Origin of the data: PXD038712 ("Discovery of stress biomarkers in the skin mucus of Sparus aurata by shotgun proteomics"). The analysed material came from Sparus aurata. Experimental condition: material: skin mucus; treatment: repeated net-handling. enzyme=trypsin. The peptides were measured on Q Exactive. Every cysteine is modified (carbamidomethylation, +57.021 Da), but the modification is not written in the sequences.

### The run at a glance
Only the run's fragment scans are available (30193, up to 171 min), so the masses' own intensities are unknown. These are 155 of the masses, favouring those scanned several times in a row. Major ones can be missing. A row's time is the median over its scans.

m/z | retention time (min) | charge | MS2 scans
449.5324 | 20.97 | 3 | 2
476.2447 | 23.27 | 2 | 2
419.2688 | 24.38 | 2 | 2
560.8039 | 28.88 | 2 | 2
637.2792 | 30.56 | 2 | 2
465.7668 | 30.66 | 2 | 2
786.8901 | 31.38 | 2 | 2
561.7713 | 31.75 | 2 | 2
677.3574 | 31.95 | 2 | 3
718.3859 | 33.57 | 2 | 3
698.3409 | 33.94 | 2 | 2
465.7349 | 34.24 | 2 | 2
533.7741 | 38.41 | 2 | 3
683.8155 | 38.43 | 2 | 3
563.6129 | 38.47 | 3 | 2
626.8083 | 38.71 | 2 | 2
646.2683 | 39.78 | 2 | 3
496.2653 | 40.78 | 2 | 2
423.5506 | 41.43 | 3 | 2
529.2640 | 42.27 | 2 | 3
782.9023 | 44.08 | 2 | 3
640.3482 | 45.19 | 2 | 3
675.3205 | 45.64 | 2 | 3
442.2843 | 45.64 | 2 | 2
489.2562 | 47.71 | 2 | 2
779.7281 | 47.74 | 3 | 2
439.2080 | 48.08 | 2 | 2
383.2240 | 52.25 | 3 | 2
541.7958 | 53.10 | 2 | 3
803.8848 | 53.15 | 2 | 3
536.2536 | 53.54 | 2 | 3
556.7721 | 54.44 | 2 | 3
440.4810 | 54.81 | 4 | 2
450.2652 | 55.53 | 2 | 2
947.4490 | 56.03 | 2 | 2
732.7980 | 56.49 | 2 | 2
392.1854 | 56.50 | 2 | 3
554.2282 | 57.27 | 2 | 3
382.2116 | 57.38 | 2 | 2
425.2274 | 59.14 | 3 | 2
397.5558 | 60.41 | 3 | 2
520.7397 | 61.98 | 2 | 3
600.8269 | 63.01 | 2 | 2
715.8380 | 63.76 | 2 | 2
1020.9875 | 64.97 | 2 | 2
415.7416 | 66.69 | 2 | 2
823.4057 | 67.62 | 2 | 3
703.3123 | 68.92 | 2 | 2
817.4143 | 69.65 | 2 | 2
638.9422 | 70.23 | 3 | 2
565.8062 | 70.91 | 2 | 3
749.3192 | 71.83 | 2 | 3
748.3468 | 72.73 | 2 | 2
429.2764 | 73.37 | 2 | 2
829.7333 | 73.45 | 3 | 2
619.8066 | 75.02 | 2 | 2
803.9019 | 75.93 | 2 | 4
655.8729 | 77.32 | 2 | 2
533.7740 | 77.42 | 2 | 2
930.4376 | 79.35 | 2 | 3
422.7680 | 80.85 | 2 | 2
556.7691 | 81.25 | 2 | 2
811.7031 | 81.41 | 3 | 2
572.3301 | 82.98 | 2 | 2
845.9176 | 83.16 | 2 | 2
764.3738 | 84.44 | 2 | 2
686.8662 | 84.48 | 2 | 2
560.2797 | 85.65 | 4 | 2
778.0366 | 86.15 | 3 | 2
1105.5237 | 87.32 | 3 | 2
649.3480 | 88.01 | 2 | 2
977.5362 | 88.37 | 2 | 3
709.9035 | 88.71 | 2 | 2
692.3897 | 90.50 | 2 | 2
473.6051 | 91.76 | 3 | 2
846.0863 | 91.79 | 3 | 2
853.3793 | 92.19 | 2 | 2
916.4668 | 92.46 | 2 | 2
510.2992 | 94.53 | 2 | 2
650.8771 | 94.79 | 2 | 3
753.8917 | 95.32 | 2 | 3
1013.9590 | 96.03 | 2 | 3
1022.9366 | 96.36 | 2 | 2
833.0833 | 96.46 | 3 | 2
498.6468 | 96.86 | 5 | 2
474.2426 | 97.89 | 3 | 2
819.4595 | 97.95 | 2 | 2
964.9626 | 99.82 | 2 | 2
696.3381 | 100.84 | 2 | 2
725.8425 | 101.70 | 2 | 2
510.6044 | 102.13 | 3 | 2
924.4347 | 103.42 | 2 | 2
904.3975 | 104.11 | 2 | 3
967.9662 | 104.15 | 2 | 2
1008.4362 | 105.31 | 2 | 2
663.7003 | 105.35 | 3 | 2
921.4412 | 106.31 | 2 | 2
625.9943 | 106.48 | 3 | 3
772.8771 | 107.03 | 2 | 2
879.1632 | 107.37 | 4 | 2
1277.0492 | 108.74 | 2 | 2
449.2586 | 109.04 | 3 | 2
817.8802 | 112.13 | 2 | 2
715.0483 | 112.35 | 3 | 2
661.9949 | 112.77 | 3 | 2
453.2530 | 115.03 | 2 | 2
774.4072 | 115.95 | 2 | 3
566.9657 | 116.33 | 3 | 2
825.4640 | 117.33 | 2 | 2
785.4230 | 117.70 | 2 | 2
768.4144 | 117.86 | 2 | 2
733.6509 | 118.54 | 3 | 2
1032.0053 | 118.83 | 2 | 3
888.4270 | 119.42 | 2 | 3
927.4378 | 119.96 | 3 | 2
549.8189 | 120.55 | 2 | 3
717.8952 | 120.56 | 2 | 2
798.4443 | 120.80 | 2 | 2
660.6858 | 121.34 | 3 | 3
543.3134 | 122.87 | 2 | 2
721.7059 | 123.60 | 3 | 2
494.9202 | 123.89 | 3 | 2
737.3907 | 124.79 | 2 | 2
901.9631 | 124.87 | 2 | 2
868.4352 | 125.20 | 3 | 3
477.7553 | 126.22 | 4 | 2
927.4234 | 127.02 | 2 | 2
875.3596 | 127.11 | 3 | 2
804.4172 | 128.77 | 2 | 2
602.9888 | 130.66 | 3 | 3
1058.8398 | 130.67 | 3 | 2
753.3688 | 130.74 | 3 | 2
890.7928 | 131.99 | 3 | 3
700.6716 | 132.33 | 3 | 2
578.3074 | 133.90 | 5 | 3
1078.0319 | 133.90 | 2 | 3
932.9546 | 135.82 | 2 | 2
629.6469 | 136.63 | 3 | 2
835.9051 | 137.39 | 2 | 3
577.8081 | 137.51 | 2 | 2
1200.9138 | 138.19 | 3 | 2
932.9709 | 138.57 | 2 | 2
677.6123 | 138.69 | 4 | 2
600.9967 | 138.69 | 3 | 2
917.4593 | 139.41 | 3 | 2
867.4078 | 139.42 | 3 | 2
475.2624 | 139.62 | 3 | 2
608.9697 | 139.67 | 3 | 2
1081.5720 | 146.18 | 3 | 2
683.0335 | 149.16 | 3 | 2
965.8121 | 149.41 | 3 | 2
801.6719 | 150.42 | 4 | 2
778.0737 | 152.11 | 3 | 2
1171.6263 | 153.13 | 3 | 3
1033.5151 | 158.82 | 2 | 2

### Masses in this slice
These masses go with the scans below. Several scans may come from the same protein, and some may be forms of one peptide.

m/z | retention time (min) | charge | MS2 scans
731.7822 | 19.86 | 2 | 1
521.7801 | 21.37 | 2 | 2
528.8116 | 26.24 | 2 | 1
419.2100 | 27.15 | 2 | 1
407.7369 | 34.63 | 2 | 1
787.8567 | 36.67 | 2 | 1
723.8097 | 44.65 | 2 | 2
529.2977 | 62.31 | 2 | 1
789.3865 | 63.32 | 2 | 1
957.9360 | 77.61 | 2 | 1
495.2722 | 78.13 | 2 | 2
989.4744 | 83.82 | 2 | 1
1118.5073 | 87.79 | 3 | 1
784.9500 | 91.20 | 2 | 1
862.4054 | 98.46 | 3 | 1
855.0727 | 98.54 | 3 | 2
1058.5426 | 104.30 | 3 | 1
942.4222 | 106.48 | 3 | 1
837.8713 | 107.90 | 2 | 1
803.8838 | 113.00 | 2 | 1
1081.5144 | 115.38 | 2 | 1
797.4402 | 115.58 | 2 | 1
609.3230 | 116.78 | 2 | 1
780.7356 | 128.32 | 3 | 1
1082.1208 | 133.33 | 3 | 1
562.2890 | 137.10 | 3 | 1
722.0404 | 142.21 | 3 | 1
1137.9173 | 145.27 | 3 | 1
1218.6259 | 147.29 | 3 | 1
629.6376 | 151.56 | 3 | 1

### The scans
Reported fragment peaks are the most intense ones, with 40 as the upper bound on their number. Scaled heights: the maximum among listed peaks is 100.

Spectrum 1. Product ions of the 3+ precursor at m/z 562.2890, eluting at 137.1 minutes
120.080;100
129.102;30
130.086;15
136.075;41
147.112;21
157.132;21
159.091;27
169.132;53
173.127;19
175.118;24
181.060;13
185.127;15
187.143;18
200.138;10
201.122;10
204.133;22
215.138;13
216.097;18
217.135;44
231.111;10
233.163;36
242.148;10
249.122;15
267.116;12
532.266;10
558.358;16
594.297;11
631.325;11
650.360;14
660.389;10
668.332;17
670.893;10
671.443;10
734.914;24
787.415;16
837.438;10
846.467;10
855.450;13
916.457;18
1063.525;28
Peptide: IMYTIFEHTFQVR 90%
From: Glycine--tRNA ligase (GARS1, A0A671WEN4)
Peak identities: 120.080 [Imm-F] | 217.135 [a2] | 136.075 [Imm-Y] | 1063.525 [y8] | 175.118 [y1] | 916.457 [y7] | 787.415 [y6] | 650.360 [y5] | 532.266 [y8²⁺]

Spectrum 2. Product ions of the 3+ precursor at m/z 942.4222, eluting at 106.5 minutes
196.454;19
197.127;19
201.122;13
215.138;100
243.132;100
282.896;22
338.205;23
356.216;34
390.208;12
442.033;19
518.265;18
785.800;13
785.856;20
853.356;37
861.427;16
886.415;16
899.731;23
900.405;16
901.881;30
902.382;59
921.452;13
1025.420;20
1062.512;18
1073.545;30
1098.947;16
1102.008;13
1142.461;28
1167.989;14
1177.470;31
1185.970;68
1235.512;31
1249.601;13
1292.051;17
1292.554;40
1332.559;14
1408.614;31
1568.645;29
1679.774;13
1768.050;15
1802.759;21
Peptide: EIIVSSFSCPHCCWSNTEIQSAGR 99%
From: Zinc finger ZPR1-type domain-containing protein (zpr1, A0A671U890)
Peak identities: 243.132 [b2] | 215.138 [a2] | 1185.970 [y20²⁺] | 902.382 [y15²⁺ 13C] | 1292.554 [y22²⁺ 13C] | 853.356 [y14²⁺] | 356.216 [b3] | 1177.470 [y20-NH3²⁺] | 1235.512 [y21²⁺] | 1408.614 [y12] | 901.881 [y15²⁺] | 1568.645 [y13] | 1142.461 [y19²⁺] | 338.205 [b3-H2O] | 1802.759 [y15] | 1025.420 [y17²⁺] | 1062.512 [y10] | 518.265 [y5] | 1292.051 [y22²⁺] | 1098.947 [y18²⁺] | 390.208 [y4]

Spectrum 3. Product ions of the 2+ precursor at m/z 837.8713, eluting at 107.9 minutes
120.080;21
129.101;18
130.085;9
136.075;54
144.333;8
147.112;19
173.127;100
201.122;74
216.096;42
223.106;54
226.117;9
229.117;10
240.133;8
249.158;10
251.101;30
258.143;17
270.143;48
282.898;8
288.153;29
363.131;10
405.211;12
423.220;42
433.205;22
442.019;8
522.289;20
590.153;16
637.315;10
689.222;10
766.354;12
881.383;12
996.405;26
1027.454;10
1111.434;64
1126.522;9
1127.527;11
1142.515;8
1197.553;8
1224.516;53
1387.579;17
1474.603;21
Peptide: SLSYLDDDEDVFEK 99%
From: Ubiquitin C-terminal hydrolase L3 (LMO7, A0A671UZP1)
Peak identities: 173.127 [a2] | 201.122 [b2] | 1111.434 [y9] | 136.075 [Imm-Y] | 223.106 [SY-CO internal] | 1224.516 [y10] | 270.143 [b3-H2O] | 423.220 [y3] | 251.101 [SY internal] | 288.153 [b3] | 996.405 [y8] | 433.205 [b4-H2O] | 1474.603 [y12] | 120.080 [Imm-F] | 522.289 [y4] | 147.112 [y1] | 129.101 [y1-H2O] | 258.143 [y2-H2O] | 1387.579 [y11] | 405.211 [y3-H2O] | 766.354 [y6] | 881.383 [y7] | 637.315 [y5] | 229.117 [LD internal] | 130.085 [y1-NH3]

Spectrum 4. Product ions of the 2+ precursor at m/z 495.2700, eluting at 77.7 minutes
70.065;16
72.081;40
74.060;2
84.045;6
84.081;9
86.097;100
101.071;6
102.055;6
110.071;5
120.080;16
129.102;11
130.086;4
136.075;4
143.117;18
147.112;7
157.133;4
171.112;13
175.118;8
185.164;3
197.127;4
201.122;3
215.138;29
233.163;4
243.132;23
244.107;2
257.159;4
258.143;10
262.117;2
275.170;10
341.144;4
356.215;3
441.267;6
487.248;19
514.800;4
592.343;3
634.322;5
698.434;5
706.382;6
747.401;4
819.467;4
Peptide: LELFPDQK 99%
From: EKC/KEOPS complex subunit TPRKB (tprkb, A0A671YSS6)
Peak identities: 86.097 [Imm-L/I] | 215.138 [a2] | 243.132 [b2] | 487.248 [y4] | 120.080 [Imm-F] | 70.065 [Imm-P] | 129.102 [y1-H2O] | 275.170 [y2] | 258.143 [y2-NH3] | 84.081 [Imm-K-NH3] | 147.112 [y1] | 101.071 [Imm-Q] | 102.055 [Imm-E] | 84.045 [Imm-E-H2O] | 634.322 [y5] | 257.159 [y2-H2O] | 130.086 [y1-NH3] | 747.401 [y6] | 341.144 [PDQ internal] | 356.215 [b3]

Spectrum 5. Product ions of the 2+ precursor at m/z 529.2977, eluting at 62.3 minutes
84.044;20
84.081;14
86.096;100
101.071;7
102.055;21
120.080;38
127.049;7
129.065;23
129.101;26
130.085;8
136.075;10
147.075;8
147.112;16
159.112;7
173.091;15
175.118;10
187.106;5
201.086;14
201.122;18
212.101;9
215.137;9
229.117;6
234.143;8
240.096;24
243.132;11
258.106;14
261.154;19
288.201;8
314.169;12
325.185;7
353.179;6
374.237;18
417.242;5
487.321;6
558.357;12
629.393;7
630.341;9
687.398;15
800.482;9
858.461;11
Peptide: EQIEAILNK 90%
Peak identities: 86.096 [Imm-L/I] | 129.101 [y1-H2O] | 240.096 [b2-H2O] | 102.055 [a1] | 84.044 [Imm-E-H2O] | 261.154 [y2] | 374.237 [y3] | 147.112 [y1] | 173.091 [EA-CO internal] | 687.398 [y6] | 84.081 [Imm-K-NH3] | 258.106 [b2] | 201.086 [EA internal] | 558.357 [y5] | 314.169 [IEA internal] | 243.132 [IE internal] | 215.137 [IE-CO internal] | 800.482 [y7] | 130.085 [y1-NH3] | 101.071 [Imm-Q] | 353.179 [b3-H2O] | 487.321 [y4]

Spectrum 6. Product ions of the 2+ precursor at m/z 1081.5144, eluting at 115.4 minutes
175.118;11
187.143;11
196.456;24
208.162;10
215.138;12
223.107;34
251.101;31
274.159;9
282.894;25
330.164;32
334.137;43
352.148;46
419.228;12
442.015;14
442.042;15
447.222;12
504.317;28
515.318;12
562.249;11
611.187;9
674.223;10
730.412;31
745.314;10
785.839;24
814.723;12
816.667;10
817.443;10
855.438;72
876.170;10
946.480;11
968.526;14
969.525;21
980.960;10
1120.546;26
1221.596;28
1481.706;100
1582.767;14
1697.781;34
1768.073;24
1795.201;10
Peptide: SYTIDTPYTSSESPEPFLK 99%
From: Ubiquitin C-terminal hydrolase L3 (LMO7, A0A671UZP1)
Peak identities: 1481.706 [y13] | 352.148 [b3] | 334.137 [b3-H2O] | 223.107 [a2] | 1697.781 [y15] | 330.164 [TID internal] | 251.101 [b2] | 730.412 [y6] | 1221.596 [y11] | 504.317 [y4] | 1120.546 [y10] | 1582.767 [y14] | 215.138 [TI internal] | 447.222 [b4-H2O] | 562.249 [b5-H2O] | 946.480 [y8] | 187.143 [TI-CO internal] | 817.443 [y7]

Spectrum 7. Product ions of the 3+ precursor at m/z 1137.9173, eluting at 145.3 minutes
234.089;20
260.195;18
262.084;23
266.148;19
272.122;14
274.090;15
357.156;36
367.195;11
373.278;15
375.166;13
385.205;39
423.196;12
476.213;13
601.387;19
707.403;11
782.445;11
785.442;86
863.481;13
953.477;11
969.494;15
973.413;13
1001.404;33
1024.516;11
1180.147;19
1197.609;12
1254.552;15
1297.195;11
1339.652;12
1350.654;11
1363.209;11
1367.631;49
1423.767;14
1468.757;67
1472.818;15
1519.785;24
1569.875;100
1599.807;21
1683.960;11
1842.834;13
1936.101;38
Peptide: ITCTPDMAYGATGHPGVIPPNATLIFDVELLK 90%
From: peptidylprolyl isomerase (FKBP1B, A0A671UJ52)
Peak identities: 1569.875 [y14] | 785.442 [y14²⁺] | 1468.757 [y28²⁺] | 1936.101 [y18] | 357.156 [b3-H2O] | 262.084 [TC internal] | 234.089 [TC-CO internal] | 601.387 [y5] | 1180.147 [y23²⁺] | 260.195 [y2] | 1472.818 [y13] | 373.278 [y3] | 863.481 [y7] | 375.166 [b3] | 476.213 [b4] | 1842.834 [b18] | 1339.652 [b26-H2O²⁺] | 1297.195 [y25²⁺]

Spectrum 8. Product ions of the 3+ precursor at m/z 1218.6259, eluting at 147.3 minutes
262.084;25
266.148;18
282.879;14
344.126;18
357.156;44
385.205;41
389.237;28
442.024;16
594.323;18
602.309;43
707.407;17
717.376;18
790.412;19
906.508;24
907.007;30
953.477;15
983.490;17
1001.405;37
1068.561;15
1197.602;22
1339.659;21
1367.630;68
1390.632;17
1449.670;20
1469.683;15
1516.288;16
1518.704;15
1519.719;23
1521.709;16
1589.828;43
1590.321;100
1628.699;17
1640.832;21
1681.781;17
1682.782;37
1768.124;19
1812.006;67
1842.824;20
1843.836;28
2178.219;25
Against scan 7, the neutral mass is about 242.13 Da heavier. Shared peaks include that scan's b18. Shifted by that mass, divided by the ion's charge: that scan's y14 to 1812.006 (y16 here), y14²⁺ to 906.508 (y16²⁺ here), y18 to 2178.219 (y20 here), y28²⁺ to 1589.828 (y30²⁺ here).
Peptide: ITCTPDMAYGATGHPGVIPPNATLIFDVELLKIE 60%; else other 40%
From: peptidylprolyl isomerase (FKBP1B, A0A671UJ52), if the peptide is right
Peak identities: 1590.321 [y30²⁺ 13C] | 1812.006 [y16] | 357.156 [b3-H2O] | 1589.828 [y30²⁺] | 907.007 [y16²⁺ 13C] | 389.237 [y3] | 1843.836 [b18 13C] | 2178.219 [y20] | 906.508 [y16²⁺] | 1339.659 [b26-H2O²⁺] | 1842.824 [b18] | 594.323 [PPNATL internal] | 344.126 [PDM internal]

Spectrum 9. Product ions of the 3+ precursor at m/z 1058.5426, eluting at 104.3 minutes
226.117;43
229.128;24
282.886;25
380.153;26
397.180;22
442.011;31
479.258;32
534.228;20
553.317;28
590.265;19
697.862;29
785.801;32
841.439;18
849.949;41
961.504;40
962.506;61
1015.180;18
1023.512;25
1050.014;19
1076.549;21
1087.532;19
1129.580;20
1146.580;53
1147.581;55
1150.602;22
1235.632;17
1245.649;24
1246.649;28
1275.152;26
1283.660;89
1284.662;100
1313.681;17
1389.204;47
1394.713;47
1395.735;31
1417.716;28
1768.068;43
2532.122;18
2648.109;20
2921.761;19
Peptide: GGPQGPGGPPVVAGGPGGAGGPTPFNQNQLHQLR 60%; else other 40%
From: SWI/SNF related BAF chromatin remodeling complex subunit ATPase 4a (SMARCA4, A0A671YKX8), if the peptide is right
Peak identities: 1283.660 [y26²⁺] | 1389.204 [y29²⁺] | 1394.713 [y11] | 697.862 [y11²⁺] | 1417.716 [y30²⁺] | 553.317 [y4] | 1275.152 [y26-NH3²⁺] | 380.153 [b5-NH3] | 1023.512 [y20²⁺] | 1150.602 [y9] | 397.180 [b5] | 534.228 [b7-NH3] | 590.265 [b8-H2O] | 1087.532 [y22²⁺]

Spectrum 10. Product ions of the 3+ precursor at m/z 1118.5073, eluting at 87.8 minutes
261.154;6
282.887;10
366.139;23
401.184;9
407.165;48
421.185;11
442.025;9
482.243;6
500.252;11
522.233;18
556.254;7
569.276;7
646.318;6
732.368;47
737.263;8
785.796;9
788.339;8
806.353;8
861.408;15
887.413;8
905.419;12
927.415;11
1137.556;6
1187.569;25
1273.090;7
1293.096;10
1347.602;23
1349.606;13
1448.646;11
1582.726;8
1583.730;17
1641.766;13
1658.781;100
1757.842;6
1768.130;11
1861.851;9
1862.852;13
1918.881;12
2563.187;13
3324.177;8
Peptide: QCVCDKVTMSVQCVPLTCPTQEPITCNK 90%
From: Mucin-2-like (A0A671WQB2)
Peak identities: 1658.781 [y14] | 732.368 [y6] | 1187.569 [y10] | 1347.602 [y11] | 522.233 [y4] | 861.408 [y7] | 2563.187 [y22] | 1641.766 [y14-NH3] | 1448.646 [y12] | 421.185 [y3] | 1273.090 [y22-H2O²⁺] | 569.276 [PLTCP internal] | 1757.842 [y15] | 261.154 [y2]

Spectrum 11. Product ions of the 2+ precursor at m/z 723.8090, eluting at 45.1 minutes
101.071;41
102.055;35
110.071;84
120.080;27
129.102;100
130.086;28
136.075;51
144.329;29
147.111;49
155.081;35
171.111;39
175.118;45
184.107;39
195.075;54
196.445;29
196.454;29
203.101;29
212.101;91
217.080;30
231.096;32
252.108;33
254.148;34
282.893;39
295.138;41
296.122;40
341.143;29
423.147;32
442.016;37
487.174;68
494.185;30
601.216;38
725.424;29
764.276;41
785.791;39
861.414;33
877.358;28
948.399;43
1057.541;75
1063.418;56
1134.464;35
Peptide: NPTADALYNHSED 99%
From: EH-domain containing 4 (ehd4, A0A671V8X3)
Peak identities: 212.101 [b2] | 110.071 [Imm-H] | 487.174 [y4] | 1063.418 [y9] | 195.075 [b2-NH3] | 136.075 [Imm-Y] | 948.399 [y8] | 295.138 [b3-H2O] | 764.276 [y6] | 296.122 [b3-NH3] | 184.107 [a2] | 601.216 [y5] | 102.055 [Imm-E] | 1134.464 [y10] | 252.108 [NH internal] | 217.080 [SE internal] | 877.358 [y7]

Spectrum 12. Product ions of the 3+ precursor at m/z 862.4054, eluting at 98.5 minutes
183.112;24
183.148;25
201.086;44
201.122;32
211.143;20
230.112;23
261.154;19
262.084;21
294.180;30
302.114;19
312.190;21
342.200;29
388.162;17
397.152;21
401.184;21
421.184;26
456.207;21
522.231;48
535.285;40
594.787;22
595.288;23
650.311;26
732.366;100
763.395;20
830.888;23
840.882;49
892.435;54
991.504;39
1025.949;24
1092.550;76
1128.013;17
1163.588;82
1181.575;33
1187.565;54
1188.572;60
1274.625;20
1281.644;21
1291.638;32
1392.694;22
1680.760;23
Peptide: VTMSVQCVPLTCPTQEPITCNK with a sodium ion in place of a proton (+21.982 Da) (unlocalised) 40%; else other 60%
From: Mucin-2-like (A0A671WQB2), if the peptide is right
Peak identities: 732.366 [y6] | 840.882 [y14²⁺] | 522.231 [y4] | 201.122 [b2] | 294.180 [PLT-H2O internal] | 421.184 [y3] | 183.112 [b2-H2O] | 1025.949 [y17-NH3²⁺] | 1680.760 [y14] | 401.184 [b4-H2O] | 312.190 [PLT internal] | 261.154 [y2] | 388.162 [VQC internal]

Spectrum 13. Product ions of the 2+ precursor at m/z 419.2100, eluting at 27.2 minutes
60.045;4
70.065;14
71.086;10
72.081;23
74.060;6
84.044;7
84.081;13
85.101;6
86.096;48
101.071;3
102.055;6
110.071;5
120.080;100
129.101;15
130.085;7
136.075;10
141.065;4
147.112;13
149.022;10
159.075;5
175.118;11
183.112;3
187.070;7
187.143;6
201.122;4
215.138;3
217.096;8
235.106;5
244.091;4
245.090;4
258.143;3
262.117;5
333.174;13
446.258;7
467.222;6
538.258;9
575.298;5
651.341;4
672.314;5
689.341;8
Peptide: FNELGEK picked at isotope +1 90%; else ADLAYER 10%
From: Protein disulfide-isomerase (PDIA3, A0A671XUZ4)
Peak identities, assuming the first: 120.080 [Imm-F] | 86.096 [Imm-L/I] | 129.101 [y1-H2O] | 333.174 [y3] | 84.081 [Imm-K-NH3] | 147.112 [y1] | 689.341 [y6] | 130.085 [y1-NH3] | 187.070 [GE internal] | 446.258 [y4] | 84.044 [Imm-E-H2O] | 102.055 [Imm-E] | 575.298 [y5] | 672.314 [y6-NH3] | 262.117 [b2] | 159.075 [GE-CO internal] | 245.090 [b2-NH3] | 244.091 [NE internal] | 258.143 [y2-H2O]

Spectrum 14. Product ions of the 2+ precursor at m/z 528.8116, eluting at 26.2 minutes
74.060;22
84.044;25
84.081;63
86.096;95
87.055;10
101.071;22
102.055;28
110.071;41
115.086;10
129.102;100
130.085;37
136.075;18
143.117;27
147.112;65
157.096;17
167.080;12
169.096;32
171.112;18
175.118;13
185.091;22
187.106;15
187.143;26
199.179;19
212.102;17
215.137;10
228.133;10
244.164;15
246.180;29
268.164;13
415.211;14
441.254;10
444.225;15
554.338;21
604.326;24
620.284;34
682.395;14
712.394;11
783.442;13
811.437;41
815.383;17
Peptide: RVNAIQEVK 99%
From: Golgi associated, gamma adaptin ear containing, ARF binding protein 1 (GGA1, A0A671UX14)
Peak identities: 129.102 [y1-H2O] | 86.096 [Imm-L/I] | 147.112 [y1] | 84.081 [Imm-K-NH3] | 811.437 [b7] | 130.085 [y1-NH3] | 246.180 [y2] | 102.055 [Imm-E] | 84.044 [Imm-E-H2O] | 101.071 [Imm-Q] | 554.338 [b5] | 682.395 [b6] | 783.442 [a7] | 87.055 [Imm-N] | 441.254 [b4]

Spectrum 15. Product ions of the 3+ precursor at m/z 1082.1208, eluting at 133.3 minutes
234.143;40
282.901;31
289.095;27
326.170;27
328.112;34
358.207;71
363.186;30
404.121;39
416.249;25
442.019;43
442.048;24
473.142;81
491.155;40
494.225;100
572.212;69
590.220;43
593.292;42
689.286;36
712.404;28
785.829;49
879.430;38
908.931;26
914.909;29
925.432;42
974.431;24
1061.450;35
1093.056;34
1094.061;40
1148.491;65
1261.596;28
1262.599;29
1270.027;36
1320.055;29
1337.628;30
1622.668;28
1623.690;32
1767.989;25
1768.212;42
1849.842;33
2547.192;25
Peptide: DCQSVVPVEM(ox)TACQGSCGLSSSMYVMESK picked at isotope +1 80%; else DCQSVVP(ox)VEMTACQGSCGLSSSMYVMESK picked at isotope +1 5%
From: Mucin-2-like (A0A671WQB2)
Peak identities, assuming the first: 494.225 [y4] | 473.142 [b4-H2O] | 572.212 [b5-H2O] | 1148.491 [y10] | 590.220 [b5] | 593.292 [y5] | 234.143 [y2] | 491.155 [b4] | 404.121 [b3] | 689.286 [b6] | 1061.450 [y9] | 363.186 [y3] | 1622.668 [y15] | 326.170 [PVE internal] | 289.095 [CQ internal] | 974.431 [y8]

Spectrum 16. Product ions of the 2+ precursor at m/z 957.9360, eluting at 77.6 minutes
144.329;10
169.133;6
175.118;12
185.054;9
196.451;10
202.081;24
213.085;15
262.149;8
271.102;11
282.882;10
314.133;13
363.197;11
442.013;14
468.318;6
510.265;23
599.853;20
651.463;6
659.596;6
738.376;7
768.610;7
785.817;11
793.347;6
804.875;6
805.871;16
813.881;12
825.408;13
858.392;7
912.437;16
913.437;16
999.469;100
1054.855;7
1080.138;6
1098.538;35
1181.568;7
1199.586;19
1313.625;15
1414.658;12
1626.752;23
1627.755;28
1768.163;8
Peptide: NSSPDTNTVSSSLDFTSR 99%
From: Ubiquitin C-terminal hydrolase L3 (LMO7, A0A671UZP1)
Peak identities: 999.469 [y9] | 1098.538 [y10] | 1627.755 [y15 13C] | 202.081 [b2] | 510.265 [y4] | 1626.752 [y15] | 1199.586 [y11] | 913.437 [y8 13C] | 912.437 [y8] | 213.085 [PD internal] | 1313.625 [y12] | 825.408 [y7] | 314.133 [PDT internal] | 813.881 [y15²⁺] | 175.118 [y1] | 363.197 [y3] | 271.102 [b3-H2O] | 185.054 [b2-NH3] | 262.149 [y2] | 1181.568 [y11-H2O] | 738.376 [y6] | 804.875 [y15-H2O²⁺]

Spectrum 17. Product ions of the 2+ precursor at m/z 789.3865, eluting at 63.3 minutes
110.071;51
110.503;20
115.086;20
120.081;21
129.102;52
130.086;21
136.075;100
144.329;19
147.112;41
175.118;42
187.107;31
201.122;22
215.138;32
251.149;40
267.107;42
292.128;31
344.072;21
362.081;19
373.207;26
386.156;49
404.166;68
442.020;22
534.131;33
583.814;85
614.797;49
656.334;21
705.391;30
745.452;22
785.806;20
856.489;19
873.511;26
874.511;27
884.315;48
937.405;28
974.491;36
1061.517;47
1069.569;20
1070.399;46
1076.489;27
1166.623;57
Peptide: EHHISPGDFPNVTK 90%
From: EH-domain containing 4 (ehd4, A0A671V8X3)
Peak identities: 404.166 [b3] | 129.102 [y1-H2O] | 110.071 [Imm-H] | 386.156 [b3-H2O] | 1061.517 [y10] | 267.107 [b2] | 147.112 [y1] | 974.491 [y9] | 705.391 [y6] | 656.334 [y12²⁺] | 120.081 [Imm-F] | 130.086 [y1-NH3]

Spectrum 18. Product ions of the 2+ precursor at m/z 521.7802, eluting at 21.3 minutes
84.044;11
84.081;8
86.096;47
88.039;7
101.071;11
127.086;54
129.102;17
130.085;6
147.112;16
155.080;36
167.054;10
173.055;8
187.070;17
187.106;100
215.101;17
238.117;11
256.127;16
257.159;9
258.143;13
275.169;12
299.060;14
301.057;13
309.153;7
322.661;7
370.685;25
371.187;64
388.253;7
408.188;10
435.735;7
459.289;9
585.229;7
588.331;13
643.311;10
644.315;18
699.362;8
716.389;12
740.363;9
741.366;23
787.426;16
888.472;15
Peptide: GPTAQEAIQK 99%
From: Charged multivesicular body protein 4c-like (chmp4ba, A0A671UQ97)
Peak identities: 127.086 [a2] | 86.096 [Imm-L/I] | 155.080 [b2] | 129.102 [y1-H2O] | 787.426 [y7] | 147.112 [y1] | 256.127 [b3] | 888.472 [y8] | 258.143 [y2-NH3] | 588.331 [y5] | 275.169 [y2] | 716.389 [y6] | 84.044 [Imm-E-H2O] | 238.117 [b3-H2O] | 101.071 [Imm-Q] | 459.289 [y4] | 257.159 [y2-H2O] | 84.081 [Imm-K-NH3] | 699.362 [y6-NH3] | 435.735 [y8-H2O²⁺] | 309.153 [b4-H2O] | 388.253 [y3] | 130.085 [y1-NH3]

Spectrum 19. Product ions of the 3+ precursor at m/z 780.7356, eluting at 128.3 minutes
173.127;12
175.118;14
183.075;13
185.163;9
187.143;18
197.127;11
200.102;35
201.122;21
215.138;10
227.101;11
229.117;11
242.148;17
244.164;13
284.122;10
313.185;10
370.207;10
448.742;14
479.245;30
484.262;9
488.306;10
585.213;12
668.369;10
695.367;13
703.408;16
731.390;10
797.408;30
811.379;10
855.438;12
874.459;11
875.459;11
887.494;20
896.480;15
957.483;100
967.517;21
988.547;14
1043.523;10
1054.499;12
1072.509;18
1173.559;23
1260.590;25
Peptide: AQLQQVEVALSTDPENEDLLK 99%
From: Survival of motor neuron-related-splicing factor 30 (SMNDC1, A0A671UZZ2)
Peak identities: 957.483 [y8] | 200.102 [b2] | 479.245 [y8²⁺] | 797.408 [b7] | 1260.590 [y11] | 1173.559 [y10] | 967.517 [b9] | 201.122 [LS internal] | 187.143 [y3²⁺] | 1072.509 [y9] | 242.148 [QL internal] | 896.480 [b8] | 183.075 [b2-NH3] | 1054.499 [y9-H2O] | 173.127 [LS-CO internal] | 585.213 [PENED internal] | 229.117 [VE internal] | 227.101 [PE internal] | 370.207 [QLQ internal] | 668.369 [b6] | 731.390 [y6] | 488.306 [y4] | 313.185 [b3]

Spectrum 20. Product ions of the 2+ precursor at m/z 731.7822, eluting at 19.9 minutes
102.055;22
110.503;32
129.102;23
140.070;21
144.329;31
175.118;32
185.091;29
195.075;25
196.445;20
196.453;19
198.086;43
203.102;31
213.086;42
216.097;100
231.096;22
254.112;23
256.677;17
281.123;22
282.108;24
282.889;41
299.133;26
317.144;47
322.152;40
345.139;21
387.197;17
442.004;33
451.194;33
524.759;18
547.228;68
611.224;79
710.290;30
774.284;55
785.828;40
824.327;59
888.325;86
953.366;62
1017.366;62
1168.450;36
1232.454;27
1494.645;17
Peptide: ETSQENYCEM(ox)R 99%
From: Ubiquitin C-terminal hydrolase L3 (LMO7, A0A671UZP1)
Peak identities: 888.325 [y6] | 611.224 [y4] | 547.228 [y4-CH4SO] | 1017.366 [y7] | 953.366 [y7-CH4SO] | 824.327 [y6-CH4SO] | 774.284 [y5] | 317.144 [TSQ internal] | 213.086 [b2-H2O] | 322.152 [y2] | 451.194 [y3] | 175.118 [y1] | 203.102 [a2] | 710.290 [y5-CH4SO] | 1232.454 [y9] | 299.133 [TSQ-H2O internal] | 231.096 [b2] | 102.055 [a1] | 345.139 [SQE internal] | 387.197 [y3-CH4SO]

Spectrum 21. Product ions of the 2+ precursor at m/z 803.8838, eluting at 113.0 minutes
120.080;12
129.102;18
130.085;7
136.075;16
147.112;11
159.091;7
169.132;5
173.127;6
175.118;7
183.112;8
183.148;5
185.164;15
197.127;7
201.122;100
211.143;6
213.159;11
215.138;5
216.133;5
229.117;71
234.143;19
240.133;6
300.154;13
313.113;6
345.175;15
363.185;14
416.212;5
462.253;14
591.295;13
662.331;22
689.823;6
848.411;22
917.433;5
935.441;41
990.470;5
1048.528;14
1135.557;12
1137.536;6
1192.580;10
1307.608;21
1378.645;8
Peptide: DLAN(deam)GSLSWAEVESK 99%
From: Glycine--tRNA ligase (GARS1, A0A671WEN4)
Peak identities: 201.122 [a2] | 229.117 [b2] | 935.441 [y8] | 662.331 [y6] | 848.411 [y7] | 1307.608 [y12] | 234.143 [y2] | 129.102 [y1-H2O] | 345.175 [y3-H2O] | 1048.528 [y9] | 363.185 [y3] | 462.253 [y4] | 300.154 [b3] | 591.295 [y5] | 1135.557 [y10] | 147.112 [y1] | 1192.580 [y11] | 1378.645 [y13] | 130.085 [y1-NH3] | 159.091 [Imm-W] | 689.823 [y13²⁺] | 216.133 [y2-H2O] | 917.433 [y8-H2O]

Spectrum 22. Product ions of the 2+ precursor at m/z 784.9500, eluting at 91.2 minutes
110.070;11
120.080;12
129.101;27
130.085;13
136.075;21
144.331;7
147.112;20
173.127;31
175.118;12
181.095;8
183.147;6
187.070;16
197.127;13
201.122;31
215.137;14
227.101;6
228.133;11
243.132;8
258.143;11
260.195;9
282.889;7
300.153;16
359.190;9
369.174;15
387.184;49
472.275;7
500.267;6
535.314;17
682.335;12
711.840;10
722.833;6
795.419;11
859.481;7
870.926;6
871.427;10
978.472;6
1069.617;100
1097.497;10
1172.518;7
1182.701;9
Peptide: SLGEIPIVENEIKK 90%
From: Coatomer subunit beta (COPB1, A0A671UWT9)
Peak identities: 1069.617 [y9] | 387.184 [b4] | 173.127 [a2] | 201.122 [b2] | 129.101 [y1-H2O] | 147.112 [y1] | 535.314 [y9²⁺] | 300.153 [LGE internal] | 187.070 [GE internal] | 369.174 [b4-H2O] | 215.137 [EI-CO internal] | 130.085 [y1-NH3] | 682.335 [PIVENE internal] | 258.143 [b3] | 1182.701 [y10] | 359.190 [a4] | 243.132 [EI internal] | 859.481 [y7] | 472.275 [a5] | 500.267 [b5]

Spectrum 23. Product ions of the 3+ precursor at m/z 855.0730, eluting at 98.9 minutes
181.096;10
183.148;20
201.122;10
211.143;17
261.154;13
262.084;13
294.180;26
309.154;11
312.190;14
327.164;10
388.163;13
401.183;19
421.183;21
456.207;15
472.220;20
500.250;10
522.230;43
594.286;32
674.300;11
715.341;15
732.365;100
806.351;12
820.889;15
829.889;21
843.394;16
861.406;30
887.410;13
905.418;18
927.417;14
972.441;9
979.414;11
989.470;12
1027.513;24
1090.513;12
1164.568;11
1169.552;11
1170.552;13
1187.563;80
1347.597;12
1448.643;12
Compared with scan 10, the neutral mass is about 790.30 Da lighter. The peaks in common include that scan's y2, y3, y4, y6, y7, y10, y11 and y12.
Peptide: VTMSVQCVPLTCPTQEPITCNK 99%
From: Mucin-2-like (A0A671WQB2)
Peak identities: 732.365 [y6] | 1187.563 [y10] | 522.230 [y4] | 594.286 [y10²⁺] | 861.406 [y7] | 294.180 [PLT-H2O internal] | 421.183 [y3] | 829.889 [y14²⁺] | 472.220 [PLTC internal] | 183.148 [PL-CO internal] | 401.183 [b4-H2O] | 905.418 [b8] | 211.143 [PL internal] | 843.394 [y7-H2O] | 456.207 [PTQE internal] | 820.889 [y14-H2O²⁺] | 715.341 [y6-NH3] | 312.190 [PLT internal] | 261.154 [y2] | 1170.552 [y10-H2O 13C] | 887.410 [b8-H2O] | 388.163 [VQC internal] | 262.084 [TC internal] | 989.470 [y8] | 806.351 [b7] | 1347.597 [y11] | 1090.513 [y9] | 1448.643 [y12] | 309.154 [y5-H2O²⁺] | 1169.552 [y10-H2O] | 674.300 [y11²⁺] | 201.122 [b2] | 327.164 [PTQ internal] | 500.250 [b5-H2O] | 972.441 [y8-NH3]

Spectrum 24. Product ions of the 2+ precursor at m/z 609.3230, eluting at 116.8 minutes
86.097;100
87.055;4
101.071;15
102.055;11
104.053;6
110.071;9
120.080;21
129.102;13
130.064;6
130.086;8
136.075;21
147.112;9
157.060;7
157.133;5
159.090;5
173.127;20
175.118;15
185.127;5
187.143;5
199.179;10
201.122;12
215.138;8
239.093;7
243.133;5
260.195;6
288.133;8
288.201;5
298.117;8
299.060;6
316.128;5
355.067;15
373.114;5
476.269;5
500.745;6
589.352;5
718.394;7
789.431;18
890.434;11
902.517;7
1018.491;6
Peptide: EWIAEISELK 99%
From: polynucleotide adenylyltransferase (PAPOLG, A0A671VLF1)
Peak identities: 86.097 [Imm-L/I] | 173.127 [IS-CO internal] | 789.431 [y7] | 129.102 [y1-H2O] | 201.122 [IS internal] | 102.055 [a1] | 147.112 [y1] | 288.133 [a2] | 215.138 [EI-CO internal] | 130.086 [y1-NH3] | 298.117 [b2-H2O] | 902.517 [y8] | 718.394 [y6] | 260.195 [y2] | 185.127 [IA internal] | 316.128 [b2] | 159.090 [Imm-W] | 589.352 [y5] | 157.133 [IA-CO internal] | 243.133 [EI internal] | 476.269 [y4]

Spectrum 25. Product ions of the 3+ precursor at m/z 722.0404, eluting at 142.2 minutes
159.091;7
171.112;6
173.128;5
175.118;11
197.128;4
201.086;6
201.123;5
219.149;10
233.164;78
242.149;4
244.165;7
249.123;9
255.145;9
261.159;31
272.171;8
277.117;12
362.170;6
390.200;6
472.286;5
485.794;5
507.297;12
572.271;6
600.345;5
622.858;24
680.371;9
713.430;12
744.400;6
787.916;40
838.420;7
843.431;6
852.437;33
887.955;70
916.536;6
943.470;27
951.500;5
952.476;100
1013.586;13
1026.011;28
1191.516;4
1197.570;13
Peptide: LFEAESQDLFRDIQSLPR 99%
From: EH-domain containing 4 (ehd4, A0A671V8X3)
Peak identities: 952.476 [y16²⁺] | 233.164 [a2] | 887.955 [y15²⁺] | 787.916 [y13²⁺] | 852.437 [y14²⁺] | 261.159 [b2] | 1026.011 [y17²⁺] | 943.470 [y16-H2O²⁺] | 622.858 [y10²⁺] | 713.430 [y6] | 277.117 [FE internal] | 175.118 [y1] | 255.145 [y2-NH3] | 680.371 [y11²⁺] | 249.123 [FE-CO internal] | 272.171 [y2] | 843.431 [y14-H2O²⁺] | 201.086 [EA internal] | 390.200 [b3] | 572.271 [b5-H2O] | 744.400 [y12²⁺] | 600.345 [y5] | 201.123 [SL internal] | 173.128 [SL-CO internal] | 472.286 [y4] | 242.149 [IQ internal]

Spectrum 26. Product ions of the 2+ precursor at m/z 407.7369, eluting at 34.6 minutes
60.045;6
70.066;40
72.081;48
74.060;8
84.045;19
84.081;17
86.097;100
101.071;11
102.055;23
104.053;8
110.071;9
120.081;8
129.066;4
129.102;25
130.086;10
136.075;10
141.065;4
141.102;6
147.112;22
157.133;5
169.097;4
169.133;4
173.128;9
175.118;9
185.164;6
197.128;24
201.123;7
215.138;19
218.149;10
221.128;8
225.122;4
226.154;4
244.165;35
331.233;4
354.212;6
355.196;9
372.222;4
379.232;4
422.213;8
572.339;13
Peptide: ELSLQPK 95%
From: Glycine--tRNA ligase (GARS1, A0A671WEN4)
Peak identities: 86.097 [Imm-L/I] | 70.066 [Imm-P] | 244.165 [y2] | 129.102 [y1-H2O] | 102.055 [a1] | 147.112 [y1] | 84.045 [Imm-E-H2O] | 215.138 [a2] | 84.081 [Imm-K-NH3] | 572.339 [y5] | 101.071 [Imm-Q] | 130.086 [y1-NH3] | 173.128 [LS-CO internal] | 355.196 [y3-NH3] | 201.123 [LS internal] | 354.212 [y3-H2O] | 60.045 [Imm-S] | 226.154 [y2-H2O] | 372.222 [y3] | 225.122 [b2-H2O]

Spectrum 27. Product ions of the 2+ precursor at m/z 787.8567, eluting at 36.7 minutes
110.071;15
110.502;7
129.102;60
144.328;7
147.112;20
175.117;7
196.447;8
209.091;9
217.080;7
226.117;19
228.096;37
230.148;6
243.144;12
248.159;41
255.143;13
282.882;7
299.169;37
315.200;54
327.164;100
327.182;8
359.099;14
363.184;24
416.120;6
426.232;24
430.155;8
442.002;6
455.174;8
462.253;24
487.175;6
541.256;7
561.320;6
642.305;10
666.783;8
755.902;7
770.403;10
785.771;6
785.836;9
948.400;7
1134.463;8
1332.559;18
Against scan 11, this peptide measures about 128.10 Da heavier. Shared peaks include scan 11's y4, y8 and y10.
Peptide: KNPTADALYNHSED 90%
From: EH-domain containing 4 (ehd4, A0A671V8X3)
Peak identities: 226.117 [b2-NH3] | 1332.559 [y12] | 110.071 [Imm-H] | 243.144 [b2] | 666.783 [y12²⁺] | 1134.463 [y10] | 948.400 [y8] | 487.175 [y4]

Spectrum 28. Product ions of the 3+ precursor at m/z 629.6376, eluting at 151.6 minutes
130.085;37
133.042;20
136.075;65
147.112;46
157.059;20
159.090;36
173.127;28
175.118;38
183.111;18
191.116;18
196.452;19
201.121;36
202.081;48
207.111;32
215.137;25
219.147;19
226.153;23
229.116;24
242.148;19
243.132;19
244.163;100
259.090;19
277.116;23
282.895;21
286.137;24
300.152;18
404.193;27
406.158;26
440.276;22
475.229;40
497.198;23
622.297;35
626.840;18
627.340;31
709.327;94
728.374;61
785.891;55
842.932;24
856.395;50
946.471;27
Peptide: GDLQVFEELFSFACPK 99%
From: Eukaryotic translation initiation factor 3 subunit L (EIF3L, A0A671XI04)
Peak identities: 244.163 [y2] | 709.327 [y6] | 856.395 [y7] | 147.112 [y1] | 475.229 [y4] | 130.085 [y1-NH3] | 622.297 [y5] | 404.193 [y3] | 406.158 [FEE internal] | 286.137 [b3] | 226.153 [y2-H2O] | 133.042 [Imm-C(cam)]

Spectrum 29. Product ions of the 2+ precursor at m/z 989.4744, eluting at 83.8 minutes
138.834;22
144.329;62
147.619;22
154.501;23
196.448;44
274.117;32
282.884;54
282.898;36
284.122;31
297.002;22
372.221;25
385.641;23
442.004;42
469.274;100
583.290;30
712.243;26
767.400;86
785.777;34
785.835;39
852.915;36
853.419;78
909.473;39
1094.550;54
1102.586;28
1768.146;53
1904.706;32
Peptide: SWPEGPMVNAAAPSNPPQK 90%
From: SWI/SNF related BAF chromatin remodeling complex subunit ATPase 4a (SMARCA4, A0A671YKX8)
Peak identities: 469.274 [y4] | 767.400 [y7] | 1094.550 [y11] | 909.473 [y9] | 852.915 [y17²⁺] | 274.117 [b2] | 284.122 [PEG internal] | 372.221 [y3]

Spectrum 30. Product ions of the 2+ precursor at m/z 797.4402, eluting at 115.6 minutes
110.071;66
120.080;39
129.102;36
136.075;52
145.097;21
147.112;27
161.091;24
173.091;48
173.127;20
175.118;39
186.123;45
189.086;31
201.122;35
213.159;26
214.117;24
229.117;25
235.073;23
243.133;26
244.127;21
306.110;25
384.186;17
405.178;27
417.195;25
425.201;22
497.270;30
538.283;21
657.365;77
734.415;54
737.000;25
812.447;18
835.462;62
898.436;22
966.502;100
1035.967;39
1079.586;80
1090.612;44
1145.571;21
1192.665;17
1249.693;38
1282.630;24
Peptide: TAATGLLMTPYVVTR 99%
From: Stress-activated protein kinase JNK (MAPK8, A0A671YDI0)
Peak identities: 966.502 [y8] | 1079.586 [y9] | 835.462 [y7] | 734.415 [y6] | 136.075 [Imm-Y] | 173.091 [b2] | 175.118 [y1] | 1249.693 [y11] | 201.122 [VT internal] | 497.270 [b6-H2O] | 244.127 [b3] | 145.097 [a2] | 173.127 [VT-CO internal] | 384.186 [b5-H2O] | 1192.665 [y10]
Probable second peptide in the scan: TSLDLYANVMHCQSLPGVQTR/3 at m/z 797.40, with 189.086 [b2] | 417.195 [b4] | 657.365 [y6] | 1145.571 [y10] | 1282.630 [y11]

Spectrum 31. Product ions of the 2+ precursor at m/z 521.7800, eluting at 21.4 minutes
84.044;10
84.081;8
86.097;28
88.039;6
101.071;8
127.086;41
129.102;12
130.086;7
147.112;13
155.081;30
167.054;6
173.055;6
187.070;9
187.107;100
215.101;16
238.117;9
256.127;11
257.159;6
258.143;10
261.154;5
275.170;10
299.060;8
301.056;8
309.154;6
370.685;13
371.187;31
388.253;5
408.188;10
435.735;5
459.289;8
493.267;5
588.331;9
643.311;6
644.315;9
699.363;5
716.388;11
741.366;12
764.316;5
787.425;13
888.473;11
Same precursor as scan 18 and at about the same time. Recurring here: scan 18's y1, y2, y3, y4, y5, y6, y7 and y8.
Peptide: GPTAQEAIQK 99%
From: Charged multivesicular body protein 4c-like (chmp4ba, A0A671UQ97)
Peak identities: 127.086 [a2] | 155.081 [b2] | 86.097 [Imm-L/I] | 147.112 [y1] | 787.425 [y7] | 129.102 [y1-H2O] | 256.127 [b3] | 716.388 [y6] | 888.473 [y8] | 258.143 [y2-NH3] | 84.044 [Imm-E-H2O] | 275.170 [y2] | 238.117 [b3-H2O] | 588.331 [y5] | 101.071 [Imm-Q] | 459.289 [y4] | 84.081 [Imm-K-NH3] | 130.086 [y1-NH3] | 309.154 [b4-H2O] | 257.159 [y2-H2O] | 493.267 [y9²⁺] | 435.735 [y8-H2O²⁺] | 699.363 [y6-NH3] | 388.253 [y3]

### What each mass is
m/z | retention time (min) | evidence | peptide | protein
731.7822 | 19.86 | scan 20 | ETSQENYCEM(ox)R | LMO7
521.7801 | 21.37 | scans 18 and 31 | GPTAQEAIQK | chmp4ba
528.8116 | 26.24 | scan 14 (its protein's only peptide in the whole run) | RVNAIQEVK | GGA1 (rests on one peptide)
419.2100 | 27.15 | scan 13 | FNELGEK picked at isotope +1 | PDIA3
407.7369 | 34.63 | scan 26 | ELSLQPK | GARS1
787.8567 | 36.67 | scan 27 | KNPTADALYNHSED | ehd4
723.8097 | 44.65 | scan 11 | NPTADALYNHSED | ehd4
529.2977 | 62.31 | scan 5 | EQIEAILNK | -
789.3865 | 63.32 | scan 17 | EHHISPGDFPNVTK | ehd4
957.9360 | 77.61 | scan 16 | NSSPDTNTVSSSLDFTSR | LMO7
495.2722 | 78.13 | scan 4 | LELFPDQK | tprkb
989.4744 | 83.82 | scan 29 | SWPEGPMVNAAAPSNPPQK | SMARCA4
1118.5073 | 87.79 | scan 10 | QCVCDKVTMSVQCVPLTCPTQEPITCNK | Mucin-2-like (A0A671WQB2)
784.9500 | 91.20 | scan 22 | SLGEIPIVENEIKK | COPB1
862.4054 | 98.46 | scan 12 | VTMSVQCVPLTCPTQEPITCNK with a sodium ion in place of a proton (+21.982 Da); the site is not settled (only a guess) | Mucin-2-like (A0A671WQB2), if the peptide is right
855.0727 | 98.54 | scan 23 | VTMSVQCVPLTCPTQEPITCNK | Mucin-2-like (A0A671WQB2)
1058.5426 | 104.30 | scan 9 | GGPQGPGGPPVVAGGPGGAGGPTPFNQNQLHQLR (uncertain) | SMARCA4, if the peptide is right
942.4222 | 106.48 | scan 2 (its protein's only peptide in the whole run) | EIIVSSFSCPHCCWSNTEIQSAGR | zpr1 (rests on one peptide)
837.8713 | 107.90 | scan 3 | SLSYLDDDEDVFEK | LMO7
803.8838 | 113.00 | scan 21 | DLAN(deam)GSLSWAEVESK | GARS1
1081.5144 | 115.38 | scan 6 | SYTIDTPYTSSESPEPFLK | LMO7
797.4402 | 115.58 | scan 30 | TAATGLLMTPYVVTR | MAPK8
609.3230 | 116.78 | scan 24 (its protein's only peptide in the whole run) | EWIAEISELK | PAPOLG (rests on one peptide)
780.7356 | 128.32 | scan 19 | AQLQQVEVALSTDPENEDLLK | SMNDC1
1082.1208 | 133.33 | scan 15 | DCQSVVPVEM(ox)TACQGSCGLSSSMYVMESK picked at isotope +1 (site uncertain) | Mucin-2-like (A0A671WQB2)
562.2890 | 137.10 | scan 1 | IMYTIFEHTFQVR | GARS1
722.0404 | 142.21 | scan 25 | LFEAESQDLFRDIQSLPR | ehd4
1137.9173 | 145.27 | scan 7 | ITCTPDMAYGATGHPGVIPPNATLIFDVELLK | FKBP1B
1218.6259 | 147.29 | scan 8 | ITCTPDMAYGATGHPGVIPPNATLIFDVELLKIE (uncertain) | FKBP1B, if the peptide is right
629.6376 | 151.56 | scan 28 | GDLQVFEELFSFACPK | EIF3L

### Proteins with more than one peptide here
- Scans 1, 21 and 26: 3 peptides of Glycine--tRNA ligase (GARS1, A0A671WEN4). These scans cover residues 118-124, 593-605 and 717-731 of its 748 residues.
- Scans 3, 6, 16 and 20: 4 peptides of Ubiquitin C-terminal hydrolase L3 (LMO7, A0A671UZP1). These scans cover residues 411-424, 438-456, 710-720 and 805-822 of its 1433 residues.
- Scans 10, 15 and 23: 3 peptides of Mucin-2-like (A0A671WQB2). These scans cover residues 2574-2601 and 2815-2843 of its 2935 residues. Scan 12 may belong here too.
- Scans 11, 17, 25 and 27: 4 peptides of EH-domain containing 4 (ehd4, A0A671V8X3). These scans cover residues 271-288, 346-359 and 533-546 of its 546 residues.